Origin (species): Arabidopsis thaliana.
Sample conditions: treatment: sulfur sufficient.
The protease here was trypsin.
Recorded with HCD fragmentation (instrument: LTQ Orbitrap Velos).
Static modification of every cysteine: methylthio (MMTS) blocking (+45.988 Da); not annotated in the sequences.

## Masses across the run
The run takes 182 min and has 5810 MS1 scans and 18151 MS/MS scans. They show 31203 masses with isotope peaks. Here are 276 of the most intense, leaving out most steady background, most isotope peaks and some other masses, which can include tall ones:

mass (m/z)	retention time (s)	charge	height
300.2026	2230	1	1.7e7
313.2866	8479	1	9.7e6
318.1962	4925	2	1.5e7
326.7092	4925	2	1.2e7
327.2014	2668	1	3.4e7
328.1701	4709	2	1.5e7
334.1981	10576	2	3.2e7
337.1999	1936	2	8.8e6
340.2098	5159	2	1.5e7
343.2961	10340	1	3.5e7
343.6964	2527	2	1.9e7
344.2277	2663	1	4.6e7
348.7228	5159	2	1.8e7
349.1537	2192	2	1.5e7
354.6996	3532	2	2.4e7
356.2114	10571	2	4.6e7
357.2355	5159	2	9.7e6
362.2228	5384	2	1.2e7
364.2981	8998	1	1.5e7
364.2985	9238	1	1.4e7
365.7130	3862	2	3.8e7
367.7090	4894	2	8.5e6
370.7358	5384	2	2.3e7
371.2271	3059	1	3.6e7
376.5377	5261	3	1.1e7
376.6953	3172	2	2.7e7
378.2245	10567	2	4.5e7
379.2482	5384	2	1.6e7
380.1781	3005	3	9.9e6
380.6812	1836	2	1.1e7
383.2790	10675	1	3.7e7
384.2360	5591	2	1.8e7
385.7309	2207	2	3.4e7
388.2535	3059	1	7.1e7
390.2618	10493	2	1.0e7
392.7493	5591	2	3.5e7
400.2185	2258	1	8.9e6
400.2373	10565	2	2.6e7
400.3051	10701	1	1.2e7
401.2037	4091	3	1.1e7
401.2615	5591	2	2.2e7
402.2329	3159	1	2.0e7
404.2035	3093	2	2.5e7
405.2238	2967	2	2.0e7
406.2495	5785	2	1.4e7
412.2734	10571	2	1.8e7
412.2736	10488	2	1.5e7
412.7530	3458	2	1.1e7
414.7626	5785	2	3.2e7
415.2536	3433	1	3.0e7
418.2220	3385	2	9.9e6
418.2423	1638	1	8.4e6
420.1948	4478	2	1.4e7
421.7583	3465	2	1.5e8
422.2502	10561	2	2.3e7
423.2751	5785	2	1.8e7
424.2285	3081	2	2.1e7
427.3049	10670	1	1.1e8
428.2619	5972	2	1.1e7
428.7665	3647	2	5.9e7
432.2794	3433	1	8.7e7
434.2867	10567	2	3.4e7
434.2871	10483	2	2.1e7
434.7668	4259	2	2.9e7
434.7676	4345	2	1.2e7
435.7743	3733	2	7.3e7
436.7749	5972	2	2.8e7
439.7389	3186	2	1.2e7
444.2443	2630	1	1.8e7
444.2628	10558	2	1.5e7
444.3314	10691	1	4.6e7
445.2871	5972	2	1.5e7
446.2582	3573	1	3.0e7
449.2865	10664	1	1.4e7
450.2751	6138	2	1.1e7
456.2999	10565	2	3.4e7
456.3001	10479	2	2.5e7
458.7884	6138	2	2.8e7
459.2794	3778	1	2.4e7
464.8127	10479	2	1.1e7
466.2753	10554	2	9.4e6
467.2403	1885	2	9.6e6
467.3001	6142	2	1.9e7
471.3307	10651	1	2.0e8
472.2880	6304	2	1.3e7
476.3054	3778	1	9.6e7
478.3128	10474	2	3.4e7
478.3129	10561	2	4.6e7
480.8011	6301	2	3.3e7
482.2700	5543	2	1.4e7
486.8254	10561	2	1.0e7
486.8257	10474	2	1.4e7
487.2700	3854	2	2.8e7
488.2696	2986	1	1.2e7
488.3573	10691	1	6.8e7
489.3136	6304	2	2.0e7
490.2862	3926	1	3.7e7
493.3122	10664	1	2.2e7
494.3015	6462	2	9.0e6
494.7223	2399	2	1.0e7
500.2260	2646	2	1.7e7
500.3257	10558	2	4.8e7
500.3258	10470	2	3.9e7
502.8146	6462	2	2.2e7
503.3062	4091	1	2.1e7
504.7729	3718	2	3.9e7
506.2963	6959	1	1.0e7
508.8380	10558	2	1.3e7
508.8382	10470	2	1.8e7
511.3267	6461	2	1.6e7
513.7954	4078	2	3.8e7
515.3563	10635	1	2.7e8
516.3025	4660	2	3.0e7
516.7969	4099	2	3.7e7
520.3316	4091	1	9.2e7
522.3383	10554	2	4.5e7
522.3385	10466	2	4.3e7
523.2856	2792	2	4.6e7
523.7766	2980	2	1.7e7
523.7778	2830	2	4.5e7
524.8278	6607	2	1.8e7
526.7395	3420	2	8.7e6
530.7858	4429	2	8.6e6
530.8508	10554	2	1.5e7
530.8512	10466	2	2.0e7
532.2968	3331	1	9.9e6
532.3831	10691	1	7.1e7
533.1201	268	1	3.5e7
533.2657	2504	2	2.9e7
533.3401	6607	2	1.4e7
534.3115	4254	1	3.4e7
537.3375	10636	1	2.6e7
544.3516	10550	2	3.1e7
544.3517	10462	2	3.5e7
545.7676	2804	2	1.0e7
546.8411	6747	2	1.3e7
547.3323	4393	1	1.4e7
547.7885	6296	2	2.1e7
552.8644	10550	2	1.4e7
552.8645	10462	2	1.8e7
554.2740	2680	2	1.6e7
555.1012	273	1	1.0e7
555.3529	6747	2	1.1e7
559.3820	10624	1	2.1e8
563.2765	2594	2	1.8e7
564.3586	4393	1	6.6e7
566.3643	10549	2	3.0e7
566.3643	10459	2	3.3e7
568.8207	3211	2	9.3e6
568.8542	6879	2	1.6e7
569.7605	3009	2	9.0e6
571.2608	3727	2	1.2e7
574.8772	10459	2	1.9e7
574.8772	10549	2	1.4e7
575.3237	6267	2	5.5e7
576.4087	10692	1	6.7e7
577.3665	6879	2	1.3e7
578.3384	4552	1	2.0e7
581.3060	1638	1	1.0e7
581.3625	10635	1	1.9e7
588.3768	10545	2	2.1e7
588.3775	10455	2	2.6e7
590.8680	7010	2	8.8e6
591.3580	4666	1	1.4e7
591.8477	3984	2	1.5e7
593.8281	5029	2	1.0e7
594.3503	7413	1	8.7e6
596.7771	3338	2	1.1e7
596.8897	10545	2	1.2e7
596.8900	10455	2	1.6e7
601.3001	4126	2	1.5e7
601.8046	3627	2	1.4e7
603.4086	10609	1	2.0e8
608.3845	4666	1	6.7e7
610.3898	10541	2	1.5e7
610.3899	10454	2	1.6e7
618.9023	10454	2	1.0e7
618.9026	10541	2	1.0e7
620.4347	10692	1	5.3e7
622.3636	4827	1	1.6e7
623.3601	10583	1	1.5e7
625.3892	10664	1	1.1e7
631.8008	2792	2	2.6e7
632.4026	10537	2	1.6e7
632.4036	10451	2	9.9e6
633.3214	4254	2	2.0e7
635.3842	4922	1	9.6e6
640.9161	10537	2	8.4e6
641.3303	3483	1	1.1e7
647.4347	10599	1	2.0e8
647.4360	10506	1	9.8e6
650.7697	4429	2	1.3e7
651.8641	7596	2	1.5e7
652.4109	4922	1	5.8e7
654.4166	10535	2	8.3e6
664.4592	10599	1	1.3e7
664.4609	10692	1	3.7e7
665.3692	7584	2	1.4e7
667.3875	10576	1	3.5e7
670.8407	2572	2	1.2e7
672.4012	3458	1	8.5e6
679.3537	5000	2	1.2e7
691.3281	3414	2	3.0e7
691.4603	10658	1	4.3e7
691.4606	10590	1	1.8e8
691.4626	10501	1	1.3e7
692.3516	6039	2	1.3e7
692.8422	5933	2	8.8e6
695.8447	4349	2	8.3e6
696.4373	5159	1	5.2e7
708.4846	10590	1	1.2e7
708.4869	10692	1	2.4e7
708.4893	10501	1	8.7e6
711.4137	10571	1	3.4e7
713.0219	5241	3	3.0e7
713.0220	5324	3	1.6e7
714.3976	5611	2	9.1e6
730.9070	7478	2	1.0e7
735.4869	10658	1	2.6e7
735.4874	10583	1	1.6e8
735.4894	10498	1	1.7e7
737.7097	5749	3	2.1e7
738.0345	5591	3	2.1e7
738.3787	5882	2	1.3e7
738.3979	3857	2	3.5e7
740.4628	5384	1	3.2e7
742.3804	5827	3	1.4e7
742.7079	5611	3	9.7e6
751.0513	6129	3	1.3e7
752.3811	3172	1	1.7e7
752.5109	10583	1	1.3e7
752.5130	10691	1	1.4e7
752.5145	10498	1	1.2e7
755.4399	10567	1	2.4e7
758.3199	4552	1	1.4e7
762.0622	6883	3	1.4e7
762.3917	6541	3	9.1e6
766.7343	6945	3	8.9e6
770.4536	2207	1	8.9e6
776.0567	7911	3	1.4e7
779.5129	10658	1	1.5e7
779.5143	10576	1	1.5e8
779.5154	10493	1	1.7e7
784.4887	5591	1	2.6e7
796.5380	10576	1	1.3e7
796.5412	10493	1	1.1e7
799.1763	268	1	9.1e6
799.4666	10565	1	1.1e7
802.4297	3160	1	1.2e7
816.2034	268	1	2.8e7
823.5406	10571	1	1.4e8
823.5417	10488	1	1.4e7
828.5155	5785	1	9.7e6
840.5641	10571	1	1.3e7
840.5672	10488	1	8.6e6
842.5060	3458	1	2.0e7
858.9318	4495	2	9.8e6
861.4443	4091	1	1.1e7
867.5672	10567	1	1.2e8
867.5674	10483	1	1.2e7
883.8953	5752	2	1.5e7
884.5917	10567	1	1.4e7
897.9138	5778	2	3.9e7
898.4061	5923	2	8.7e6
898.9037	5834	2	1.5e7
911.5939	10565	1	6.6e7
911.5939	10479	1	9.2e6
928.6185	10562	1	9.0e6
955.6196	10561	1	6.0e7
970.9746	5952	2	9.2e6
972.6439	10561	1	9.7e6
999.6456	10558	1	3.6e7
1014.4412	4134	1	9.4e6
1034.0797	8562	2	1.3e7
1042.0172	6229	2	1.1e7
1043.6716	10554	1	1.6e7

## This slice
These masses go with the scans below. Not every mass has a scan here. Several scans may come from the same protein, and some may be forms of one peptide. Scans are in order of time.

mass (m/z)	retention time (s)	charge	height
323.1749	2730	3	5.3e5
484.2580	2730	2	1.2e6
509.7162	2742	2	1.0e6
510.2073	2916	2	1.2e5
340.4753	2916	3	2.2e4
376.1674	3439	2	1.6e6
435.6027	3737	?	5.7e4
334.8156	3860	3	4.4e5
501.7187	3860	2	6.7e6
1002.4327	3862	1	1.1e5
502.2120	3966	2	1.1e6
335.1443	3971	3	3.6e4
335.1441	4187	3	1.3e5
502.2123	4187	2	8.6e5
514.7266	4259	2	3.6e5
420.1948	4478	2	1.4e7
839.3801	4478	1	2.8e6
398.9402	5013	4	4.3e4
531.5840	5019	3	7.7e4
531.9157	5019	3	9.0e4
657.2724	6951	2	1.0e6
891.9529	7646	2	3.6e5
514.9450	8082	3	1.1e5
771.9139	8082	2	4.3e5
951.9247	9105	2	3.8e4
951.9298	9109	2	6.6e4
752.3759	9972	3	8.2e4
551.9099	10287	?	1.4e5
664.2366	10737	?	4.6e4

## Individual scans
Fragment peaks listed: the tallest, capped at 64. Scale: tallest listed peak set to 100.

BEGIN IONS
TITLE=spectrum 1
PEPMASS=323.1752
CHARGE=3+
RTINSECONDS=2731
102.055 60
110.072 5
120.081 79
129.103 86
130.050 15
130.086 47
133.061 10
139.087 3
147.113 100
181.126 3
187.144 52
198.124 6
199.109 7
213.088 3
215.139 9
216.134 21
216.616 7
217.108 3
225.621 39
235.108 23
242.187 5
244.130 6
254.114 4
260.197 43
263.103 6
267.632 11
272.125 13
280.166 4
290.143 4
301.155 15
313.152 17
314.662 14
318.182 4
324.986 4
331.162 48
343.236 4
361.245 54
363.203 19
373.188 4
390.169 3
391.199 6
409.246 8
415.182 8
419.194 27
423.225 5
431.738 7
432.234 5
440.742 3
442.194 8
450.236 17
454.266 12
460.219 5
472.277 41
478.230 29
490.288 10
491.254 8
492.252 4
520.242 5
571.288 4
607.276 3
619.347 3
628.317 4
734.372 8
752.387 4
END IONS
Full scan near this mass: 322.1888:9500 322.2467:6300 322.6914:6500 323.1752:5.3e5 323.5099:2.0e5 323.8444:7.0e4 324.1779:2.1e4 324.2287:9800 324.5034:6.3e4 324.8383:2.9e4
ID: SKDFETLK (99%)
Protein: Glutathione S-transferase class-mu 26 kDa isozyme (P08515, Schistosoma japonicum)
Fragment matches: 102.055 imm. E, 120.081 imm. F, 129.103 y1-H2O, 130.086 y1-NH3, 147.113 y1, 181.126 y3 2+, 187.144 int TL-CO, 198.124 b2-H2O, 199.109 b2-NH3, 215.139 int TL, 216.134 b2, 235.108 int DF-CO, 242.187 y2-H2O, 244.130 int KD, 260.197 y2, 263.103 int DF, 313.152 b3-H2O, 331.162 b3, 343.236 y3-H2O, 361.245 y3, 391.199 int KDF, 431.738 y7-H2O 2+, 432.234 y7-NH3 2+, 440.742 y7 2+, 450.236 a4, 460.219 b4-H2O, 472.277 y4-H2O, 478.230 b4, 490.288 y4, 491.254 int FETL, 520.242 int KDFE, 607.276 b5, 619.347 y5-H2O, 734.372 y6-H2O, 752.387 y6

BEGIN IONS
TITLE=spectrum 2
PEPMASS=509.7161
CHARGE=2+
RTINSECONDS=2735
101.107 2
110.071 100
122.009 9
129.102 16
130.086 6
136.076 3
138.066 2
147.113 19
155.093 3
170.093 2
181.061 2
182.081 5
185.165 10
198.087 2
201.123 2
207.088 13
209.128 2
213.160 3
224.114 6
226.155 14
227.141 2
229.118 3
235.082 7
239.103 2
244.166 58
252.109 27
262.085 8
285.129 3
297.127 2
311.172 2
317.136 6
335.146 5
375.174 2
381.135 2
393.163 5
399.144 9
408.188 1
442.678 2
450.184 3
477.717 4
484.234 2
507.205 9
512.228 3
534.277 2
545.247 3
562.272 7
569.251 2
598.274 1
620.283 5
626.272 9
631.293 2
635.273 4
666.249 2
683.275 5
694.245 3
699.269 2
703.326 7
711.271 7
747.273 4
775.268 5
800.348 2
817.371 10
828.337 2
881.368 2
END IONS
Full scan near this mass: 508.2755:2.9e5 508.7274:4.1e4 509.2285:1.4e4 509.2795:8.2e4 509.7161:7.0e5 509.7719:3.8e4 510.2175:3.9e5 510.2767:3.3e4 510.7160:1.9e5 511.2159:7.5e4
ID: HNM(+15.99)LGGCPK (99%)
Protein: Glutathione S-transferase class-mu 26 kDa isozyme (P08515, Schistosoma japonicum)
Fragment matches: 101.107 imm. K, 110.071 imm. H, 129.102 y1-H2O, 130.086 y1-NH3, 147.113 y1, 224.114 a2, 226.155 y2-H2O, 227.141 y2-NH3, 235.082 b2-NH3, 244.166 y2, 252.109 b2, 262.085 int NM(+15.99), 285.129 b5 2+, 335.146 b3-CH4SO, 381.135 b3-H2O, 393.163 y3, 399.144 b3, 450.184 y4, 477.717 precursor-CH4SO 2+, 484.234 a4, 507.205 y5, 512.228 b4, 562.272 b6-CH4SO, 569.251 b5, 598.274 a6, 620.283 y6, 626.272 b6, 703.326 y7-CH4SO, 711.271 b7-CH4SO, 747.273 a7, 775.268 b7, 817.371 y8-CH4SO, 881.368 y8

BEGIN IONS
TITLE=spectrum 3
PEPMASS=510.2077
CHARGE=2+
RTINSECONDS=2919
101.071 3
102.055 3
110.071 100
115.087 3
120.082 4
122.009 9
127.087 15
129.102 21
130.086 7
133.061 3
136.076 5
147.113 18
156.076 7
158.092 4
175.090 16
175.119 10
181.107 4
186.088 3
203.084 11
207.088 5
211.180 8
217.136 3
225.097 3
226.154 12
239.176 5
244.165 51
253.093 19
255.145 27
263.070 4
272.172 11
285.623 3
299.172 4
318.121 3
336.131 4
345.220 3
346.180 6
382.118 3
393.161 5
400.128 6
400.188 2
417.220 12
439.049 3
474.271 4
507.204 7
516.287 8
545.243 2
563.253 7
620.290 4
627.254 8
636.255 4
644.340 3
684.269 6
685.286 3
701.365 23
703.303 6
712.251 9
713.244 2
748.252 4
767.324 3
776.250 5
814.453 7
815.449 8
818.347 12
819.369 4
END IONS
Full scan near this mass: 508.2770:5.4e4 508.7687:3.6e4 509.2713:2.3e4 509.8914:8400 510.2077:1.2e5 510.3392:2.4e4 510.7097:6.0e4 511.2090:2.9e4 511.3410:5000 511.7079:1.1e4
Relative to scan 2, this peptide measures about 0.98 Da heavier. Shared peaks include scan 2's y1, y2, y3, y5 and y6. Shifted by that mass, divided by the ion's charge: that scan's b2 to 253.093, b3 to 400.128, b5 2+ to 285.623, b6 to 627.254, b7 to 776.250.
ID: HN(+0.98)M(+15.99)LGGCPK (98%)
Protein: Glutathione S-transferase class-mu 26 kDa isozyme (P08515, Schistosoma japonicum)
Fragment matches: 110.071 imm. H, 129.102 y1-H2O, 130.086 y1-NH3, 147.113 y1, 225.097 a2, 226.154 y2-H2O, 244.165 y2, 253.093 b2, 263.070 int N(+0.98)M(+15.99), 285.623 b5 2+, 336.131 b3-CH4SO, 382.118 b3-H2O, 393.161 y3, 400.128 b3, 507.204 y5, 563.253 b6-CH4SO, 620.290 y6, 627.254 b6, 712.251 b7-CH4SO, 748.252 a7, 767.324 y7, 776.250 b7, 818.347 y8-CH4SO

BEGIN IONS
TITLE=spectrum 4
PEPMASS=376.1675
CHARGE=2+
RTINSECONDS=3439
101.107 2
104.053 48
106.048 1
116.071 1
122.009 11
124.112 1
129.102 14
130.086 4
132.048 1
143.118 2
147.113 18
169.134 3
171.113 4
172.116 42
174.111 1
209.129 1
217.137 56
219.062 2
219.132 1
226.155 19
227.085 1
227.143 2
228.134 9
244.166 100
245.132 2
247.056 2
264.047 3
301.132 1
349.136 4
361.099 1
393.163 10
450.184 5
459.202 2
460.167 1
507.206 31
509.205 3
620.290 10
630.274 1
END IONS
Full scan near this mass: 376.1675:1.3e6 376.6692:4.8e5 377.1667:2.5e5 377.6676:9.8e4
Relative to scan 2, this peptide measures about 267.10 Da lighter. The peaks in common include that scan's y1, y2, y3, y4, y5 and y6. Shifted by that mass: that scan's b4 to 245.132 (b2 here).
ID: MLGGCPK (99%)
Protein: Glutathione S-transferase class-mu 26 kDa isozyme (P08515, Schistosoma japonicum)
Fragment matches: 101.107 imm. K, 104.053 imm. M, 129.102 y1-H2O, 130.086 y1-NH3, 143.118 int LG-CO, 147.113 y1, 171.113 int LG, 217.137 a2, 219.062 int CP-CO, 226.155 y2-H2O, 228.134 int LGG, 244.166 y2, 245.132 b2, 247.056 int CP, 264.047 int GGC, 361.099 int GGCP, 393.163 y3, 450.184 y4, 507.206 y5, 620.290 y6

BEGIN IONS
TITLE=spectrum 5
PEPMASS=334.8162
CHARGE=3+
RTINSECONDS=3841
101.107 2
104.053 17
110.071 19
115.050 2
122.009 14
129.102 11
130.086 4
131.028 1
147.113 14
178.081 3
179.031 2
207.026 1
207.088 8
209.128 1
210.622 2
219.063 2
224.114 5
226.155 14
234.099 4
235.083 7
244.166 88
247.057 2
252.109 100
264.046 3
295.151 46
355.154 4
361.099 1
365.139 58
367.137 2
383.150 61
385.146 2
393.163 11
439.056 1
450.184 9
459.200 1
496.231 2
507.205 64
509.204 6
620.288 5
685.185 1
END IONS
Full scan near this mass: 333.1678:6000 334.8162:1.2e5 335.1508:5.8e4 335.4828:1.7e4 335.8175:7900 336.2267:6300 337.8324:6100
Against scan 2, this peptide measures about 15.99 Da lighter. Shared peaks include that scan's b2, y1, y2, y3, y4, y5 and y6. Shifted by that mass: scan 2's b3 to 383.150, b4 to 496.231.
ID: HNMLGGCPK (99%)
Protein: Glutathione S-transferase class-mu 26 kDa isozyme (P08515, Schistosoma japonicum)
Fragment matches: 101.107 imm. K, 104.053 imm. M, 110.071 imm. H, 115.050 int GG, 129.102 y1-H2O, 130.086 y1-NH3, 147.113 y1, 179.031 int GC-CO, 207.026 int GC, 219.063 int CP-CO, 224.114 a2, 226.155 y2-H2O, 234.099 b2-H2O, 235.083 b2-NH3, 244.166 y2, 247.057 int CP, 252.109 b2, 264.046 int GGC, 355.154 a3, 361.099 int GGCP, 365.139 b3-H2O, 383.150 b3, 393.163 y3, 450.184 y4, 496.231 b4, 507.205 y5, 620.288 y6

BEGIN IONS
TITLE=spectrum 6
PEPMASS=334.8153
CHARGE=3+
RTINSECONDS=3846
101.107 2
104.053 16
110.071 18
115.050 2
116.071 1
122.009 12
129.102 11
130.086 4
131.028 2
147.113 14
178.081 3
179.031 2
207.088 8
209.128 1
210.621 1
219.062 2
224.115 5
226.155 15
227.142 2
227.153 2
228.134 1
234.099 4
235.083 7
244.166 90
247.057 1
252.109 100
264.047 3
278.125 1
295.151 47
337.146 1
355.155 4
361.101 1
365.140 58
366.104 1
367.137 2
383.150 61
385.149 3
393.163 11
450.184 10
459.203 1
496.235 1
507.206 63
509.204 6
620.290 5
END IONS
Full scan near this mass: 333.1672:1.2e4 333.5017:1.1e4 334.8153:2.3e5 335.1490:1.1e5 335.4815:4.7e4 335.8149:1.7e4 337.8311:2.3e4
Same precursor as scan 5 and at about the same time. Shared peaks include that scan's b3, b4, y1, y2, y3, y4, y5 and y6.
ID: HNMLGGCPK (99%)
Protein: Glutathione S-transferase class-mu 26 kDa isozyme (P08515, Schistosoma japonicum)
Fragment matches: 101.107 imm. K, 104.053 imm. M, 110.071 imm. H, 115.050 int GG, 129.102 y1-H2O, 130.086 y1-NH3, 147.113 y1, 219.062 int CP-CO, 224.115 a2, 226.155 y2-H2O, 227.142 y2-NH3, 228.134 int LGG, 234.099 b2-H2O, 235.083 b2-NH3, 244.166 y2, 247.057 int CP, 252.109 b2, 264.047 int GGC, 355.155 a3, 361.101 int GGCP, 365.140 b3-H2O, 383.150 b3, 393.163 y3, 450.184 y4, 496.235 b4, 507.206 y5, 620.290 y6

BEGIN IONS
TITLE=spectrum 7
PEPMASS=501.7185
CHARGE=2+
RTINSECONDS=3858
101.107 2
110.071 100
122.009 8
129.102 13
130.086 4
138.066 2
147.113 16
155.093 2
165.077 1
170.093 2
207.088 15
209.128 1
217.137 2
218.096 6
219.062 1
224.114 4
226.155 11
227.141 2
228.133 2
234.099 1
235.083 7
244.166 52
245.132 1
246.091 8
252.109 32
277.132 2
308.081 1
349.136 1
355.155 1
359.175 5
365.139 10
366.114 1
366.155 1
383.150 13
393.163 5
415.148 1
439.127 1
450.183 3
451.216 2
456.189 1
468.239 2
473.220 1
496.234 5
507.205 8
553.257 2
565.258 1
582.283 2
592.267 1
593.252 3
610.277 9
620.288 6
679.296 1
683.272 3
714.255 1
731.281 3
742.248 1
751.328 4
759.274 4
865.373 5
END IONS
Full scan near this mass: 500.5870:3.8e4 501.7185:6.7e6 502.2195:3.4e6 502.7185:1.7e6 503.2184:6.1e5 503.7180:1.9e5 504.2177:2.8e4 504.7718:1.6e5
The same neutral mass as scan 6, at another charge and at about the same time. Recurring here: scan 6's b3, b4, y1, y2, y3, y4, y5 and y6.
ID: HNMLGGCPK (99%)
Protein: Glutathione S-transferase class-mu 26 kDa isozyme (P08515, Schistosoma japonicum)
Fragment matches: 101.107 imm. K, 110.071 imm. H, 129.102 y1-H2O, 130.086 y1-NH3, 147.113 y1, 217.137 int ML-CO, 218.096 int NM-CO, 224.114 a2, 226.155 y2-H2O, 227.141 y2-NH3, 228.133 int LGG, 234.099 b2-H2O, 235.083 b2-NH3, 244.166 y2, 245.132 int ML, 246.091 int NM, 252.109 b2, 277.132 b5 2+, 355.155 a3, 359.175 int NML, 365.139 b3-H2O, 383.150 b3, 393.163 y3, 450.183 y4, 468.239 a4, 496.234 b4, 507.205 y5, 553.257 b5, 582.283 a6, 592.267 b6-H2O, 593.252 b6-NH3, 610.277 b6, 620.288 y6, 731.281 a7, 742.248 b7-NH3, 751.328 y7, 759.274 b7, 865.373 y8

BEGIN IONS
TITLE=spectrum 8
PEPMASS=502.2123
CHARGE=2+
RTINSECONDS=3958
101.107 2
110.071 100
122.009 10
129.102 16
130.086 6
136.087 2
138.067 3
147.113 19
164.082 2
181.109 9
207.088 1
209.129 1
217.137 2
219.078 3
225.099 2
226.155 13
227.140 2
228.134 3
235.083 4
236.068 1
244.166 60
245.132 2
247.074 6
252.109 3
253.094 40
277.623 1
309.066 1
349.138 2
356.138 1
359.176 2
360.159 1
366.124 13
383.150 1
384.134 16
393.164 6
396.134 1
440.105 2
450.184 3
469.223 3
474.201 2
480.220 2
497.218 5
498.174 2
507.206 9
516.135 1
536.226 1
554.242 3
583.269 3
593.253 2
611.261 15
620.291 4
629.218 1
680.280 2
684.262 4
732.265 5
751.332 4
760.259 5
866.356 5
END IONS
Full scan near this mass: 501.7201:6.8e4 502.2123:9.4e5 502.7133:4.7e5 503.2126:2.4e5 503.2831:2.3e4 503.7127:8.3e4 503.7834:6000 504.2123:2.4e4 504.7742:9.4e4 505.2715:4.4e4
Against scan 5, the neutral mass is about 0.98 Da heavier. Shared peaks include scan 5's y1, y2, y3, y4, y5 and y6. Moved by the same mass: that scan's b2 to 253.094, b3 to 384.134, b4 to 497.218.
ID: HN(+0.98)MLGGCPK (99%)
Protein: Glutathione S-transferase class-mu 26 kDa isozyme (P08515, Schistosoma japonicum)
Fragment matches: 101.107 imm. K, 110.071 imm. H, 129.102 y1-H2O, 130.086 y1-NH3, 147.113 y1, 217.137 int ML-CO, 219.078 int N(+0.98)M-CO, 225.099 a2, 226.155 y2-H2O, 227.140 y2-NH3, 228.134 int LGG, 235.083 b2-H2O, 236.068 b2-NH3, 244.166 y2, 245.132 int ML, 247.074 int N(+0.98)M, 253.094 b2, 277.623 b5 2+, 356.138 a3, 359.176 int MLGG, 360.159 int N(+0.98)ML, 366.124 b3-H2O, 384.134 b3, 393.164 y3, 450.184 y4, 469.223 a4, 497.218 b4, 507.206 y5, 536.226 b5-H2O, 554.242 b5, 583.269 a6, 593.253 b6-H2O, 611.261 b6, 620.291 y6, 732.265 a7, 751.332 y7, 760.259 b7, 866.356 y8

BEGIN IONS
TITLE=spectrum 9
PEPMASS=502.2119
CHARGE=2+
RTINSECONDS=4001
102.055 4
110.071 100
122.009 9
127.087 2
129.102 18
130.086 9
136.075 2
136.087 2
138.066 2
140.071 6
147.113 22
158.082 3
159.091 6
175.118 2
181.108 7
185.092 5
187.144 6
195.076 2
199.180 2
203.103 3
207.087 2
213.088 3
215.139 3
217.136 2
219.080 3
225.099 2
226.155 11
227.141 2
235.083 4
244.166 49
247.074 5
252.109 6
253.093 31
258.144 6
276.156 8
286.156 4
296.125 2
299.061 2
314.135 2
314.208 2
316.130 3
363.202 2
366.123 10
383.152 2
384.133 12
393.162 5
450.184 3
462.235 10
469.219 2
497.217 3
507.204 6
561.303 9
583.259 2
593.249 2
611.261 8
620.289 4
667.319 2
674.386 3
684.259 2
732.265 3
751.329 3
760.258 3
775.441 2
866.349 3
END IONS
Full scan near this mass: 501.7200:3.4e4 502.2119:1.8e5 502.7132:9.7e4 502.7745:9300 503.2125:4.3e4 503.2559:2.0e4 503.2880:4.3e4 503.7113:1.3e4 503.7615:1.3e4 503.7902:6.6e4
Same precursor as scan 8. Shared peaks include that scan's y1, y2, y3, y4, y5, y6, y7 and y8.
ID: HN(+0.98)MLGGCPK (99%)
Protein: Glutathione S-transferase class-mu 26 kDa isozyme (P08515, Schistosoma japonicum)
Fragment matches: 110.071 imm. H, 129.102 y1-H2O, 130.086 y1-NH3, 147.113 y1, 219.080 int N(+0.98)M-CO, 225.099 a2, 226.155 y2-H2O, 227.141 y2-NH3, 235.083 b2-H2O, 244.166 y2, 247.074 int N(+0.98)M, 253.093 b2, 366.123 b3-H2O, 384.133 b3, 393.162 y3, 450.184 y4, 469.219 a4, 497.217 b4, 507.204 y5, 593.249 b6-H2O, 611.261 b6, 620.289 y6, 732.265 a7, 751.329 y7, 760.258 b7, 866.349 y8

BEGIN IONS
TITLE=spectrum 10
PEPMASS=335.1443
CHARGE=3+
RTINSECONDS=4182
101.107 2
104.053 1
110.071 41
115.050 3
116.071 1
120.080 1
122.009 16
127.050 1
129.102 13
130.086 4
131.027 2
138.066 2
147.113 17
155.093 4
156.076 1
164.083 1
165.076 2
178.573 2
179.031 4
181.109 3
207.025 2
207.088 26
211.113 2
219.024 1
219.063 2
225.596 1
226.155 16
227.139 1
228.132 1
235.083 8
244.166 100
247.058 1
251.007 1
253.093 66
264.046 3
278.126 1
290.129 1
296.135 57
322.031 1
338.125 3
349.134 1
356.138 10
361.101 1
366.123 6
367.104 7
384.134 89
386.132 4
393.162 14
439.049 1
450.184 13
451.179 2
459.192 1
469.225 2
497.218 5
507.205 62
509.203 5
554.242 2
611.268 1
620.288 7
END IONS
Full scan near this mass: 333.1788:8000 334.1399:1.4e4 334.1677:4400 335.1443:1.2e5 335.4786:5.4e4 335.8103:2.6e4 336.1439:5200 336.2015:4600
The same neutral mass as scan 8, in a different charge state, but 4 min later. Recurring here: scan 8's b4, b5, y1, y2, y3, y4, y5 and y6.
ID: HN(+0.98)MLGGCPK (99%)
Protein: Glutathione S-transferase class-mu 26 kDa isozyme (P08515, Schistosoma japonicum)
Fragment matches: 101.107 imm. K, 104.053 imm. M, 110.071 imm. H, 115.050 int GG, 127.050 b2 2+, 129.102 y1-H2O, 130.086 y1-NH3, 147.113 y1, 179.031 int GC-CO, 207.025 int GC, 219.063 int CP-CO, 225.596 y4 2+, 226.155 y2-H2O, 227.139 y2-NH3, 228.132 int LGG, 235.083 b2-H2O, 244.166 y2, 247.058 int CP, 253.093 b2, 264.046 int GGC, 356.138 a3, 361.101 int GGCP, 366.123 b3-H2O, 367.104 b3-NH3, 384.134 b3, 393.162 y3, 450.184 y4, 469.225 a4, 497.218 b4, 507.205 y5, 554.242 b5, 620.288 y6

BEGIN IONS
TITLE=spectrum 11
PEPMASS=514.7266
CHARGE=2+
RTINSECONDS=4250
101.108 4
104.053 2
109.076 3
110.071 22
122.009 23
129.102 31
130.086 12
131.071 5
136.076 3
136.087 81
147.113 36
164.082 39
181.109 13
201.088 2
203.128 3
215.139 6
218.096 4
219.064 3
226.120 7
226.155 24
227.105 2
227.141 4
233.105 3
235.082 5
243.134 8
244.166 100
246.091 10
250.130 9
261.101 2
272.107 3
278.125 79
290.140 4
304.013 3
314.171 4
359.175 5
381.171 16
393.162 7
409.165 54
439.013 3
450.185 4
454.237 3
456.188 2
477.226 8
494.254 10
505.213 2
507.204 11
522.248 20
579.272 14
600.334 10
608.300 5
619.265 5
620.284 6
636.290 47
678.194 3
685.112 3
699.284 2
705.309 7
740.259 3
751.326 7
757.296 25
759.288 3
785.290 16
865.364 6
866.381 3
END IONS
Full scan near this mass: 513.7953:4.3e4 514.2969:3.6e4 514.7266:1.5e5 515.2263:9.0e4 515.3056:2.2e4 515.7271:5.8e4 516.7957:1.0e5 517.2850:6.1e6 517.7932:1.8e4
Relative to scan 5, this peptide measures about 26.01 Da heavier. Shared peaks include that scan's y1, y2, y3, y4, y5 and y6. Shifted by that mass: scan 5's b2 to 278.125, b3 to 409.165, b4 to 522.248.
ID: (+26.02)-HNMLGGCPK (90%)
Protein: Glutathione S-transferase class-mu 26 kDa isozyme (P08515, Schistosoma japonicum)
Fragment matches: 101.108 imm. K, 104.053 imm. M, 110.071 imm. H, 129.102 y1-H2O, 130.086 y1-NH3, 136.087 a1, 147.113 y1, 164.082 b1, 218.096 int NM-CO, 226.155 y2-H2O, 227.141 y2-NH3, 244.166 y2, 246.091 int NM, 250.130 a2, 261.101 b2-NH3, 278.125 b2, 290.140 b5 2+, 359.175 int NML, 381.171 a3, 393.162 y3, 409.165 b3, 450.185 y4, 494.254 a4, 507.204 y5, 522.248 b4, 579.272 b5, 608.300 a6, 619.265 b6-NH3, 620.284 y6, 636.290 b6, 751.326 y7, 757.296 a7, 785.290 b7, 865.364 y8

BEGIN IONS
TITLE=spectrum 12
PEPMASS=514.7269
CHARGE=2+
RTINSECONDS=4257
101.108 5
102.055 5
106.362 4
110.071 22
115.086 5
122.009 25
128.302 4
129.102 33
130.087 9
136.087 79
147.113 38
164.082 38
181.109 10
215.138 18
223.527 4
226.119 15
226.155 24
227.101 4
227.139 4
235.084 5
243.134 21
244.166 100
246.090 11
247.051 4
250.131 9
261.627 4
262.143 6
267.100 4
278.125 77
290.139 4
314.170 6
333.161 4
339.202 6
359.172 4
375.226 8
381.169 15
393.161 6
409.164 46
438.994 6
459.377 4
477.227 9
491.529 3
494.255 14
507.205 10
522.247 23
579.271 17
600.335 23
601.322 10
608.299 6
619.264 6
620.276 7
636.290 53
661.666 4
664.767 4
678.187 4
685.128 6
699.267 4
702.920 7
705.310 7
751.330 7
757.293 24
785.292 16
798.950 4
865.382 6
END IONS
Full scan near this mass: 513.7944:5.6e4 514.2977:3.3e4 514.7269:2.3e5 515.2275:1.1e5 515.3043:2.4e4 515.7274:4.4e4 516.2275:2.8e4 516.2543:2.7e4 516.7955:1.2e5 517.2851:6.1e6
Same precursor as scan 11 and at about the same time. Recurring here: that scan's b6, b7, y1, y2, y3, y5, y7 and y8.
ID: (+26.02)-HNMLGGCPK (90%)
Protein: Glutathione S-transferase class-mu 26 kDa isozyme (P08515, Schistosoma japonicum)
Fragment matches: 101.108 imm. K, 110.071 imm. H, 129.102 y1-H2O, 130.087 y1-NH3, 136.087 a1, 147.113 y1, 164.082 b1, 226.155 y2-H2O, 227.139 y2-NH3, 244.166 y2, 246.090 int NM, 250.131 a2, 261.627 b4 2+, 278.125 b2, 290.139 b5 2+, 359.172 int NML, 381.169 a3, 393.161 y3, 409.164 b3, 494.255 a4, 507.205 y5, 522.247 b4, 579.271 b5, 608.299 a6, 619.264 b6-NH3, 636.290 b6, 751.330 y7, 757.293 a7, 785.292 b7, 865.382 y8

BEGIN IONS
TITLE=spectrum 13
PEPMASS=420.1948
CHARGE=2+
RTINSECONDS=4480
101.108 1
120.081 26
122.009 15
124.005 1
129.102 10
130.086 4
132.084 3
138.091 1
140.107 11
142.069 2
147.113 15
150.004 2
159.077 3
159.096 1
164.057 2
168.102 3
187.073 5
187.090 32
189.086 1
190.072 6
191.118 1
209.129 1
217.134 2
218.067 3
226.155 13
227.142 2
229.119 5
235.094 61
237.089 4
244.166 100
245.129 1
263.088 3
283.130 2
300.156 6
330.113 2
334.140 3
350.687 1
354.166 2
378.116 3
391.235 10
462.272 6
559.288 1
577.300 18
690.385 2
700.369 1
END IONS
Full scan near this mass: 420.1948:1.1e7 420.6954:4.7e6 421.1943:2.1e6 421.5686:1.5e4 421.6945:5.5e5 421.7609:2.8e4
ID: CLDAFPK (99%)
Protein: Glutathione S-transferase class-mu 26 kDa isozyme (P08515, Schistosoma japonicum)
Fragment matches: 101.108 imm. K, 120.081 imm. F, 122.009 a1, 129.102 y1-H2O, 130.086 y1-NH3, 147.113 y1, 159.077 int DA-CO, 187.073 int DA, 217.134 int FP-CO, 226.155 y2-H2O, 227.142 y2-NH3, 229.119 int LD, 235.094 a2, 244.166 y2, 245.129 int FP, 263.088 b2, 300.156 int LDA, 334.140 int DAF, 378.116 b3, 391.235 y3, 462.272 y4, 559.288 y5-H2O, 577.300 y5, 690.385 y6

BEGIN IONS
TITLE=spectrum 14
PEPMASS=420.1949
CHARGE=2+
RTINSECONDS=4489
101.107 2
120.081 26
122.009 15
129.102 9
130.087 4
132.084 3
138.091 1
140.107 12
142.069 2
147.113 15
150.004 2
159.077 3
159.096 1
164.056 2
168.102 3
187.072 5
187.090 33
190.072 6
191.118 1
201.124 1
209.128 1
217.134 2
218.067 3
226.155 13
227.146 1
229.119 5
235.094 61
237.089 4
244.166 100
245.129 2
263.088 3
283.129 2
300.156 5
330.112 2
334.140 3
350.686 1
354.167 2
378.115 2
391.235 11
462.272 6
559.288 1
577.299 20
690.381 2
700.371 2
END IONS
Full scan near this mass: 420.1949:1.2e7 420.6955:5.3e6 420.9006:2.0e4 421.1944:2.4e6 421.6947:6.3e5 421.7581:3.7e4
Same precursor as scan 13 and at about the same time. The peaks in common include that scan's b2, b3, y1, y2, y3, y4, y5 and y6.
ID: CLDAFPK (99%)
Protein: Glutathione S-transferase class-mu 26 kDa isozyme (P08515, Schistosoma japonicum)
Fragment matches: 101.107 imm. K, 120.081 imm. F, 122.009 a1, 129.102 y1-H2O, 130.087 y1-NH3, 147.113 y1, 159.077 int DA-CO, 187.072 int DA, 201.124 int LD-CO, 217.134 int FP-CO, 226.155 y2-H2O, 229.119 int LD, 235.094 a2, 244.166 y2, 245.129 int FP, 263.088 b2, 300.156 int LDA, 334.140 int DAF, 378.115 b3, 391.235 y3, 462.272 y4, 559.288 y5-H2O, 577.299 y5, 690.381 y6

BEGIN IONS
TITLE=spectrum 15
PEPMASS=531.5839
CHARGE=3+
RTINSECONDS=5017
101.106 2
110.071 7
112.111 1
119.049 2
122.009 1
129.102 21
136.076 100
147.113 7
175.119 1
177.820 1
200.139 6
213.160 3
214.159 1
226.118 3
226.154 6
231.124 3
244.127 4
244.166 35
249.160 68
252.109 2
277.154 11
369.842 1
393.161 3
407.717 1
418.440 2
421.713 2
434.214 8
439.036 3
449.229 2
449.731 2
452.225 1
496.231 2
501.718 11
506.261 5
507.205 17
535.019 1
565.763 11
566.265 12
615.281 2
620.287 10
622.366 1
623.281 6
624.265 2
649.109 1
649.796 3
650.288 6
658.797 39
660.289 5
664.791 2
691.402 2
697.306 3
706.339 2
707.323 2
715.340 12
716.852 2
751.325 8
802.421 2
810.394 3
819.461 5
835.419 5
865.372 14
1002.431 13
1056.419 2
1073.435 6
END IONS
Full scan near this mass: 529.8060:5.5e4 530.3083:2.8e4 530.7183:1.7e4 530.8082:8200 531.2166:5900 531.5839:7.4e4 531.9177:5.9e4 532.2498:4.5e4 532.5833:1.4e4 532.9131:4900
Compared with scan 5, the neutral mass is about 590.30 Da heavier. The peaks in common include scan 5's y1, y2, y3, y5 and y6.
ID: YIADKHNMLGGCPK (99%)
Protein: Glutathione S-transferase class-mu 26 kDa isozyme (P08515, Schistosoma japonicum)
Fragment matches: 101.106 imm. K, 110.071 imm. H, 129.102 y1-H2O, 136.076 imm. Y, 147.113 y1, 226.154 y2-H2O, 244.127 int DK, 244.166 y2, 249.160 a2, 252.109 int HN, 277.154 b2, 393.161 y3, 421.713 b7 2+, 452.225 int ADKH, 496.231 int HNML, 501.718 y9 2+, 507.205 y5, 565.763 y10 2+, 566.265 y10 2+ iso1, 620.287 y6, 623.281 y11 2+, 649.796 y12-H2O 2+, 650.288 y12-NH3 2+, 658.797 y12 2+, 706.339 y13-H2O 2+, 715.340 y13 2+, 751.325 y7, 865.372 y8, 1002.431 y9

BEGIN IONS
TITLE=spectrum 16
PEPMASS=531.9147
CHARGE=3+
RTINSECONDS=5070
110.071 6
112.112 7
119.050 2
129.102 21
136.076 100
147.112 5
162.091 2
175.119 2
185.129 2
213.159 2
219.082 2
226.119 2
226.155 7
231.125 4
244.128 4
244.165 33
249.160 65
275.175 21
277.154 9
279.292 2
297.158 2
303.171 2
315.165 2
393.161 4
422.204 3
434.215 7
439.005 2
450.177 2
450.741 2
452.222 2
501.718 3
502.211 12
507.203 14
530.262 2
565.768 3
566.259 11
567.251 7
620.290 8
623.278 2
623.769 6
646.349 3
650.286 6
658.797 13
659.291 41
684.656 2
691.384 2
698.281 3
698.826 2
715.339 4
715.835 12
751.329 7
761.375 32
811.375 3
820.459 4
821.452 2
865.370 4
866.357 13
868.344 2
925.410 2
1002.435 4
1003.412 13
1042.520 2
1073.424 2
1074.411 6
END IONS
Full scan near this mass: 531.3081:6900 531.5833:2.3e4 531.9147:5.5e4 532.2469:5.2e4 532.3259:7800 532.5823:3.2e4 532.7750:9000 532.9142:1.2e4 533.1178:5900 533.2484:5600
Against scan 15, the neutral mass is about 0.99 Da heavier. Recurring here: that scan's b2, y1, y2, y3, y5, y6 and y7. Moved by the same mass, divided by the ion's charge: scan 15's b7 2+ to 422.204, y8 to 866.357, y9 to 1003.412, y9 2+ to 502.211, y10 2+ to 566.259.
ID: YIADKHN(+0.98)MLGGCPK (95%)
Protein: Glutathione S-transferase class-mu 26 kDa isozyme (P08515, Schistosoma japonicum)
Fragment matches: 110.071 imm. H, 129.102 y1-H2O, 136.076 imm. Y, 147.112 y1, 185.129 int IA, 226.155 y2-H2O, 244.128 int DK, 244.165 y2, 249.160 a2, 277.154 b2, 315.165 int ADK, 393.161 y3, 422.204 b7 2+, 452.222 int ADKH, 502.211 y9 2+, 507.203 y5, 566.259 y10 2+, 620.290 y6, 623.769 y11 2+, 650.286 y12-H2O 2+, 659.291 y12 2+, 715.835 y13 2+, 751.329 y7, 866.357 y8, 1003.412 y9

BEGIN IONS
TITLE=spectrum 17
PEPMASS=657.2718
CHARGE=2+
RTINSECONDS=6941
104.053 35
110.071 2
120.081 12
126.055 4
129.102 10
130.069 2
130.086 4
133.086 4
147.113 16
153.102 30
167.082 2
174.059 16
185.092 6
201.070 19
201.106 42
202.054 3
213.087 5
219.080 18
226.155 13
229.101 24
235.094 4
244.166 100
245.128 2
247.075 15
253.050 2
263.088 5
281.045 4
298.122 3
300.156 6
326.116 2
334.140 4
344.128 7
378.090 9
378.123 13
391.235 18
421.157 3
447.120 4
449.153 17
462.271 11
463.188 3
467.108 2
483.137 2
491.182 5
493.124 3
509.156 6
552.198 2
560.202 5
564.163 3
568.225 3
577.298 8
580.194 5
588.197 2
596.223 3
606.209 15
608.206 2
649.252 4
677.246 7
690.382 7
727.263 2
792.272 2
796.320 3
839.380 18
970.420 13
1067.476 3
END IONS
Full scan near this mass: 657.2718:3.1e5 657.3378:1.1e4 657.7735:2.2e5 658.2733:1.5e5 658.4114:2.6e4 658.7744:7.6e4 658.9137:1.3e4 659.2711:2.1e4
Against scan 14, this peptide measures about 474.15 Da heavier. Recurring here: that scan's y1, y2, y3, y4, y5 and y6.
ID: MDPMCLDAFPK (99%)
Protein: Glutathione S-transferase class-mu 26 kDa isozyme (P08515, Schistosoma japonicum)
Fragment matches: 104.053 imm. M, 120.081 imm. F, 129.102 y1-H2O, 130.086 y1-NH3, 147.113 y1, 185.092 int DP-CO, 201.106 int PM-CO, 213.087 int DP, 219.080 a2, 226.155 y2-H2O, 229.101 int PM, 235.094 int CL-CO, 244.166 y2, 245.128 int FP, 247.075 b2, 253.050 int MC-CO, 263.088 int CL, 281.045 int MC, 300.156 int LDA, 326.116 b3-H2O, 334.140 int DAF, 344.128 b3, 391.235 y3, 449.153 int CLDA, 462.271 y4, 491.182 int PMCL, 493.124 int DPMC, 509.156 int MCLD, 577.298 y5, 606.209 int PMCLD, 677.246 int PMCLDA, 690.382 y6, 839.380 y7, 970.420 y8, 1067.476 y9

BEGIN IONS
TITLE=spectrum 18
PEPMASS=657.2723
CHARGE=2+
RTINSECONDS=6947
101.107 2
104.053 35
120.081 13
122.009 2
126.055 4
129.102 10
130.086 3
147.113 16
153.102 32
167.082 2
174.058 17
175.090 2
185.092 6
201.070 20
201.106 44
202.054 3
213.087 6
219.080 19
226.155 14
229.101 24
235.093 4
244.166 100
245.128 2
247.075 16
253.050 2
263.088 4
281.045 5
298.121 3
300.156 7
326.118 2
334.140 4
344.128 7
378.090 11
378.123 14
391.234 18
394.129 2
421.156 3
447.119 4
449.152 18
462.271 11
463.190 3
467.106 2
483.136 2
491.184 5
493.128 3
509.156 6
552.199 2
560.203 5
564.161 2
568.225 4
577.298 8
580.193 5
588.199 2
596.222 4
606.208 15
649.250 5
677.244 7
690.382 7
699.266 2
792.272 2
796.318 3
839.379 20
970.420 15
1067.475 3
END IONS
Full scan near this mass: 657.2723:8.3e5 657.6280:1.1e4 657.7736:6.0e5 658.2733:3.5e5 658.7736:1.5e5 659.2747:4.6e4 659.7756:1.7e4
The same precursor as scan 17 and at about the same time. The peaks in common include scan 17's y2, y3, y4, y5, y6, y7, y8 and y9.
ID: MDPMCLDAFPK (99%)
Protein: Glutathione S-transferase class-mu 26 kDa isozyme (P08515, Schistosoma japonicum)
Fragment matches: 101.107 imm. K, 104.053 imm. M, 120.081 imm. F, 129.102 y1-H2O, 130.086 y1-NH3, 147.113 y1, 185.092 int DP-CO, 201.106 int PM-CO, 213.087 int DP, 219.080 a2, 226.155 y2-H2O, 229.101 int PM, 235.093 int CL-CO, 244.166 y2, 245.128 int FP, 247.075 b2, 253.050 int MC-CO, 263.088 int CL, 281.045 int MC, 300.156 int LDA, 326.118 b3-H2O, 334.140 int DAF, 344.128 b3, 391.234 y3, 394.129 int MCL, 449.152 int CLDA, 462.271 y4, 491.184 int PMCL, 493.128 int DPMC, 509.156 int MCLD, 577.298 y5, 606.208 int PMCLD, 677.244 int PMCLDA, 690.382 y6, 839.379 y7, 970.420 y8, 1067.475 y9

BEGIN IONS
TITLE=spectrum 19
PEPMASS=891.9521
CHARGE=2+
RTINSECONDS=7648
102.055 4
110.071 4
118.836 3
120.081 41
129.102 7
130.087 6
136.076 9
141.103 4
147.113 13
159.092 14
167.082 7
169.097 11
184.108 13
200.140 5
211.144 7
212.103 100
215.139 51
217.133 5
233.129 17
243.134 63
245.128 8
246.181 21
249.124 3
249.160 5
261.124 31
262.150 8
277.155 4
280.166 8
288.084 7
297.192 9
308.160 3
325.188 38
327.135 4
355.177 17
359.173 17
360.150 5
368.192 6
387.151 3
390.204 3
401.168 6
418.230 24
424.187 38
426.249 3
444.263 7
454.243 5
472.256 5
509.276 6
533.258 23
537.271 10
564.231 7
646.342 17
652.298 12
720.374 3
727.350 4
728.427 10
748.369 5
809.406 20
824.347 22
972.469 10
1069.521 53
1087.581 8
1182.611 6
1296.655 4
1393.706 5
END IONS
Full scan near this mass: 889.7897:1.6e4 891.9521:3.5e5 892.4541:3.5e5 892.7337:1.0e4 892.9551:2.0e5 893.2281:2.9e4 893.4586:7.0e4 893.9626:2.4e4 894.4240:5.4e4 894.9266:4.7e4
ID: LEFPNLPYYIDGDVK (99%)
Protein: Glutathione S-transferase class-mu 26 kDa isozyme (P08515, Schistosoma japonicum)
Fragment matches: 102.055 imm. E, 120.081 imm. F, 129.102 y1-H2O, 130.087 y1-NH3, 136.076 imm. Y, 147.113 y1, 184.108 int PN-CO, 211.144 int LP, 212.103 int PN, 215.139 a2, 217.133 int FP-CO, 233.129 int PY-CO, 243.134 b2, 245.128 int FP, 246.181 y2, 249.160 int YI-CO, 261.124 int PY, 277.155 int YI, 288.084 int DGD, 325.188 int PNL, 327.135 int YY, 359.173 int FPN, 387.151 int DGDV, 390.204 b3, 401.168 int IDGD, 418.230 y4, 424.187 int PYY, 472.256 int FPNL, 533.258 y5, 537.271 int LPYY, 646.342 y6, 652.298 int PYYID, 748.369 int PNLPYY, 809.406 y7, 972.469 y8, 1069.521 y9, 1182.611 y10, 1296.655 y11, 1393.706 y12

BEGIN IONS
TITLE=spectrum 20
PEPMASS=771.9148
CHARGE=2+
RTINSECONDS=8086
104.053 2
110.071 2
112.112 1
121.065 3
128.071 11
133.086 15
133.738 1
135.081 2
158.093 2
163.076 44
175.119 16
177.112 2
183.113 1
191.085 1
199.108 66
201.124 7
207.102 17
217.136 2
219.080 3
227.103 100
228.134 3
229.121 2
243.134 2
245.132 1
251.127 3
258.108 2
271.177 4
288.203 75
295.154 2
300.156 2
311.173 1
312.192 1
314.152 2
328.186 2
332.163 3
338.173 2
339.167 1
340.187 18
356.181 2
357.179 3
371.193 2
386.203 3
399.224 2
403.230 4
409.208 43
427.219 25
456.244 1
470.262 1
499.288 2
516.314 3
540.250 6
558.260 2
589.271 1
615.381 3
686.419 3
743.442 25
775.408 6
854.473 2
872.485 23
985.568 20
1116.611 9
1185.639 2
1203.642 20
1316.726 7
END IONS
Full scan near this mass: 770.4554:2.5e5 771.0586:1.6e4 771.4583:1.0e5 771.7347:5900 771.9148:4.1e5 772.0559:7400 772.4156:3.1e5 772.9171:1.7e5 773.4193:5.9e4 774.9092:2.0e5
ID: (+26.02)-AEISMLEGAVLDIR (90%)
Protein: Glutathione S-transferase class-mu 26 kDa isozyme (P08515, Schistosoma japonicum)
Fragment matches: 104.053 imm. M, 158.093 y1-NH3, 175.119 y1, 183.113 int IS-H2O, 191.085 int SM-CO, 199.108 a2, 201.124 int IS, 217.136 int ML-CO, 219.080 int SM, 227.103 b2, 228.134 int GAV, 229.121 int LD, 243.134 int EI, 245.132 int ML, 258.108 int EGA, 271.177 y2-NH3, 288.203 y2, 300.156 int LEG, 312.192 a3, 314.152 int ISM-H2O, 328.186 int VLD, 332.163 int ISM, 340.187 b3, 357.179 int EGAV, 371.193 int LEGA, 386.203 y3-NH3, 399.224 a4, 403.230 y3, 409.208 b4-H2O, 427.219 b4, 499.288 y4-NH3, 516.314 y4, 540.250 b5-H2O, 558.260 b5, 615.381 y5, 686.419 y6, 743.442 y7, 854.473 y8-H2O, 872.485 y8, 985.568 y9, 1116.611 y10, 1185.639 y11-H2O, 1203.642 y11, 1316.726 y12

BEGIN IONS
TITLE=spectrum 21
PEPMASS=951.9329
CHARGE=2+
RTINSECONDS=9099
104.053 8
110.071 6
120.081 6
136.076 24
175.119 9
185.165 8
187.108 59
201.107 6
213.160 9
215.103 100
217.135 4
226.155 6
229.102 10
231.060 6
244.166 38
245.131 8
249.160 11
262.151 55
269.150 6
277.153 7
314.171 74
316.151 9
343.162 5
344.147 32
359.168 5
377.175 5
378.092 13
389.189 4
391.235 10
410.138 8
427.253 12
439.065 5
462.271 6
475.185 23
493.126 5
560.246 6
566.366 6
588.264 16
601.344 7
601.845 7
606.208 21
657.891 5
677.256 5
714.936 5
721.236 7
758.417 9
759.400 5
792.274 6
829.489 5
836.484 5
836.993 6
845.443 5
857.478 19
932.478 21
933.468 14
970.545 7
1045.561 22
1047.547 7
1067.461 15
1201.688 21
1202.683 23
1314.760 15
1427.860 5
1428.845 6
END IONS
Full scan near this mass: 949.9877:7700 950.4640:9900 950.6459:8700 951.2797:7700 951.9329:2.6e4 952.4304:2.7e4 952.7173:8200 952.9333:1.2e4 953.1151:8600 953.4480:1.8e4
Relative to scan 18, this peptide measures about 589.32 Da heavier. Shared peaks include scan 18's y2, y3 and y4.
ID: DVVLYMDPMCLDAFPK (90%)
Protein: Glutathione S-transferase class-mu 26 kDa isozyme (P08515, Schistosoma japonicum)
Fragment matches: 104.053 imm. M, 120.081 imm. F, 136.076 imm. Y, 187.108 a2, 215.103 b2, 226.155 y2-H2O, 244.166 y2, 314.171 b3, 391.235 y3, 410.138 int YMD, 427.253 b4, 462.271 y4, 493.126 int DPMC, 606.208 int PMCLD

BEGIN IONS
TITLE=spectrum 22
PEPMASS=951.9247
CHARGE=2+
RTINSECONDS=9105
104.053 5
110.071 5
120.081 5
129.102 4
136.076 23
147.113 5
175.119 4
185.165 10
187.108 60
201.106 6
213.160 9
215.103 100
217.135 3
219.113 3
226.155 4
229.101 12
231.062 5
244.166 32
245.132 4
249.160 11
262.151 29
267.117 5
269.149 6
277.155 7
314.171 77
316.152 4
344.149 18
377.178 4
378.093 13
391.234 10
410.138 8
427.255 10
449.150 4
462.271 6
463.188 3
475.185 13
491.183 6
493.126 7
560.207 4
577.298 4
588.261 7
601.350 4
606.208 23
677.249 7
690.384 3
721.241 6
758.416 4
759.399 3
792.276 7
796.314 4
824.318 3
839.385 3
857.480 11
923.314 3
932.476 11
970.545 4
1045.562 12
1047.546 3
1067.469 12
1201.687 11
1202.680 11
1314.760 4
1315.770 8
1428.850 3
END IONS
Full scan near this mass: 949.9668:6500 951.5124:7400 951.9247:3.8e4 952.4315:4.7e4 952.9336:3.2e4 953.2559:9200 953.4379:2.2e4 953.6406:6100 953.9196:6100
The same precursor as scan 21 and at about the same time. Shared peaks include scan 21's b2, b3, b4, y2, y3 and y4.
ID: DVVLYMDPMCLDAFPK (99%)
Protein: Glutathione S-transferase class-mu 26 kDa isozyme (P08515, Schistosoma japonicum)
Fragment matches: 104.053 imm. M, 120.081 imm. F, 129.102 y1-H2O, 136.076 imm. Y, 147.113 y1, 185.165 int VL-CO, 187.108 a2, 201.106 int PM-CO, 213.160 int VL, 215.103 b2, 219.113 int AF, 226.155 y2-H2O, 229.101 int PM, 244.166 y2, 249.160 int LY-CO, 277.155 int LY, 314.171 b3, 391.234 y3, 410.138 int YMD, 427.255 b4, 449.150 int CLDA, 462.271 y4, 491.183 int PMCL, 493.126 int DPMC, 577.298 y5, 606.208 int PMCLD, 677.249 int PMCLDA, 690.384 y6, 839.385 y7, 1067.469 y9

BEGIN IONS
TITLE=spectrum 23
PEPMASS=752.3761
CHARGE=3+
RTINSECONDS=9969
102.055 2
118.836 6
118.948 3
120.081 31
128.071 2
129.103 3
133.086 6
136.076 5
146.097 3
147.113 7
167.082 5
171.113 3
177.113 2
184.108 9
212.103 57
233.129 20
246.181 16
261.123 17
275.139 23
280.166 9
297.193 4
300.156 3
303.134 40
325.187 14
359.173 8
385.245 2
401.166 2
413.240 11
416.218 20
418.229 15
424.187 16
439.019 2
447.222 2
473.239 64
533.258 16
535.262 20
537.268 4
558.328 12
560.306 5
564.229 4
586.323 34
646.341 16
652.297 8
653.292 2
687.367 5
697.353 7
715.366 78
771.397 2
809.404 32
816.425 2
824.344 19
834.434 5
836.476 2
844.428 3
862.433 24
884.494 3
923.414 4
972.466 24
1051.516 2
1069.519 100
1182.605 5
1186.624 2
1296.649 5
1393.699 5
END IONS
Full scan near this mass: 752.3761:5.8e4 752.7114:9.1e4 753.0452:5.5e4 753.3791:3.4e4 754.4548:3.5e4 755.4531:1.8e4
Against scan 19, the neutral mass is about 472.22 Da heavier. The peaks in common include that scan's y5, y6, y7, y8, y9, y10, y11 and y12. Moved by the same mass: scan 19's b2 to 715.366 (b6 here), b3 to 862.433 (b7 here).
ID: (+26.02)-FELGLEFPNLPYYIDGDVK (90%)
Protein: Glutathione S-transferase class-mu 26 kDa isozyme (P08515, Schistosoma japonicum)
Fragment matches: 102.055 imm. E, 120.081 imm. F, 129.103 y1-H2O, 136.076 imm. Y, 146.097 a1, 147.113 y1, 171.113 int LG, 184.108 int PN-CO, 212.103 int PN, 233.129 int PY-CO, 246.181 y2, 261.123 int PY, 275.139 a2, 300.156 int ELG, 303.134 b2, 325.187 int PNL, 359.173 int FPN, 401.166 int IDGD, 413.240 int ELGL, 416.218 b3, 418.229 y4, 424.187 int PYY, 447.222 int GLEF, 473.239 b4, 533.258 y5, 535.262 y9 2+, 537.268 int LPYY, 558.328 a5, 586.323 b5, 646.341 y6, 652.297 int PYYID, 687.367 a6, 697.353 y12 2+, 715.366 b6, 809.404 y7, 834.434 a7, 844.428 b7-H2O, 862.433 b7, 972.466 y8, 1051.516 y9-H2O, 1069.519 y9, 1182.605 y10, 1186.624 b10, 1296.649 y11, 1393.699 y12

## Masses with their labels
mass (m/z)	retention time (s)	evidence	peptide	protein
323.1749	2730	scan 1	SKDFETLK	Glutathione S-transferase class-mu 26 kDa isozyme (P08515)
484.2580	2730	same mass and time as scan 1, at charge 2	SKDFETLK	Glutathione S-transferase class-mu 26 kDa isozyme (P08515)
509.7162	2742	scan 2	HNM(+15.99)LGGCPK	Glutathione S-transferase class-mu 26 kDa isozyme (P08515)
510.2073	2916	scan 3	HN(+0.98)M(+15.99)LGGCPK	Glutathione S-transferase class-mu 26 kDa isozyme (P08515)
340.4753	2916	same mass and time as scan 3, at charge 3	HN(+0.98)M(+15.99)LGGCPK	Glutathione S-transferase class-mu 26 kDa isozyme (P08515)
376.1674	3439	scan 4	MLGGCPK	Glutathione S-transferase class-mu 26 kDa isozyme (P08515)
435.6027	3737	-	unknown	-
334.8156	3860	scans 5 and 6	HNMLGGCPK	Glutathione S-transferase class-mu 26 kDa isozyme (P08515)
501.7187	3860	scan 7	HNMLGGCPK	Glutathione S-transferase class-mu 26 kDa isozyme (P08515)
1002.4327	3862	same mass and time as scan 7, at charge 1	HNMLGGCPK	Glutathione S-transferase class-mu 26 kDa isozyme (P08515)
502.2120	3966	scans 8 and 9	HN(+0.98)MLGGCPK	Glutathione S-transferase class-mu 26 kDa isozyme (P08515)
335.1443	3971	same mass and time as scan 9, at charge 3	HN(+0.98)MLGGCPK	Glutathione S-transferase class-mu 26 kDa isozyme (P08515)
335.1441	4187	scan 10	HN(+0.98)MLGGCPK	Glutathione S-transferase class-mu 26 kDa isozyme (P08515)
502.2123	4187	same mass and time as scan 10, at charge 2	HN(+0.98)MLGGCPK	Glutathione S-transferase class-mu 26 kDa isozyme (P08515)
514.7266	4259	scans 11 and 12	(+26.02)-HNMLGGCPK	Glutathione S-transferase class-mu 26 kDa isozyme (P08515)
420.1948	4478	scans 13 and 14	CLDAFPK	Glutathione S-transferase class-mu 26 kDa isozyme (P08515)
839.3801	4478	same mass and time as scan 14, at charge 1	CLDAFPK	Glutathione S-transferase class-mu 26 kDa isozyme (P08515)
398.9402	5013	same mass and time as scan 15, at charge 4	YIADKHNMLGGCPK	Glutathione S-transferase class-mu 26 kDa isozyme (P08515)
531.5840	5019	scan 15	YIADKHNMLGGCPK	Glutathione S-transferase class-mu 26 kDa isozyme (P08515)
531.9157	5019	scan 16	YIADKHN(+0.98)MLGGCPK	Glutathione S-transferase class-mu 26 kDa isozyme (P08515)
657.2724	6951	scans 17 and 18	MDPMCLDAFPK	Glutathione S-transferase class-mu 26 kDa isozyme (P08515)
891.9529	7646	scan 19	LEFPNLPYYIDGDVK	Glutathione S-transferase class-mu 26 kDa isozyme (P08515)
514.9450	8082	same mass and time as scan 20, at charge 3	(+26.02)-AEISMLEGAVLDIR	Glutathione S-transferase class-mu 26 kDa isozyme (P08515)
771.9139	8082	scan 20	(+26.02)-AEISMLEGAVLDIR	Glutathione S-transferase class-mu 26 kDa isozyme (P08515)
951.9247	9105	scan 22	DVVLYMDPMCLDAFPK	Glutathione S-transferase class-mu 26 kDa isozyme (P08515)
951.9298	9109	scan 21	DVVLYMDPMCLDAFPK	Glutathione S-transferase class-mu 26 kDa isozyme (P08515)
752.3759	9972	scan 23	(+26.02)-FELGLEFPNLPYYIDGDVK	Glutathione S-transferase class-mu 26 kDa isozyme (P08515)
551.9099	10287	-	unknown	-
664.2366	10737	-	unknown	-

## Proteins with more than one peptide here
- Scans 1, 2, 3, 4, 5, 6, 7, 8, 9, 10, 11, 12, 13, 14, 15, 16, 17, 18, 19, 20, 21, 22 and 23: 10 peptides of Glutathione S-transferase class-mu 26 kDa isozyme (P08515, Schistosoma japonicum). These scans cover residues 46-64, 74-87, 90-103, 112-119 and 160-175 of its 218 residues.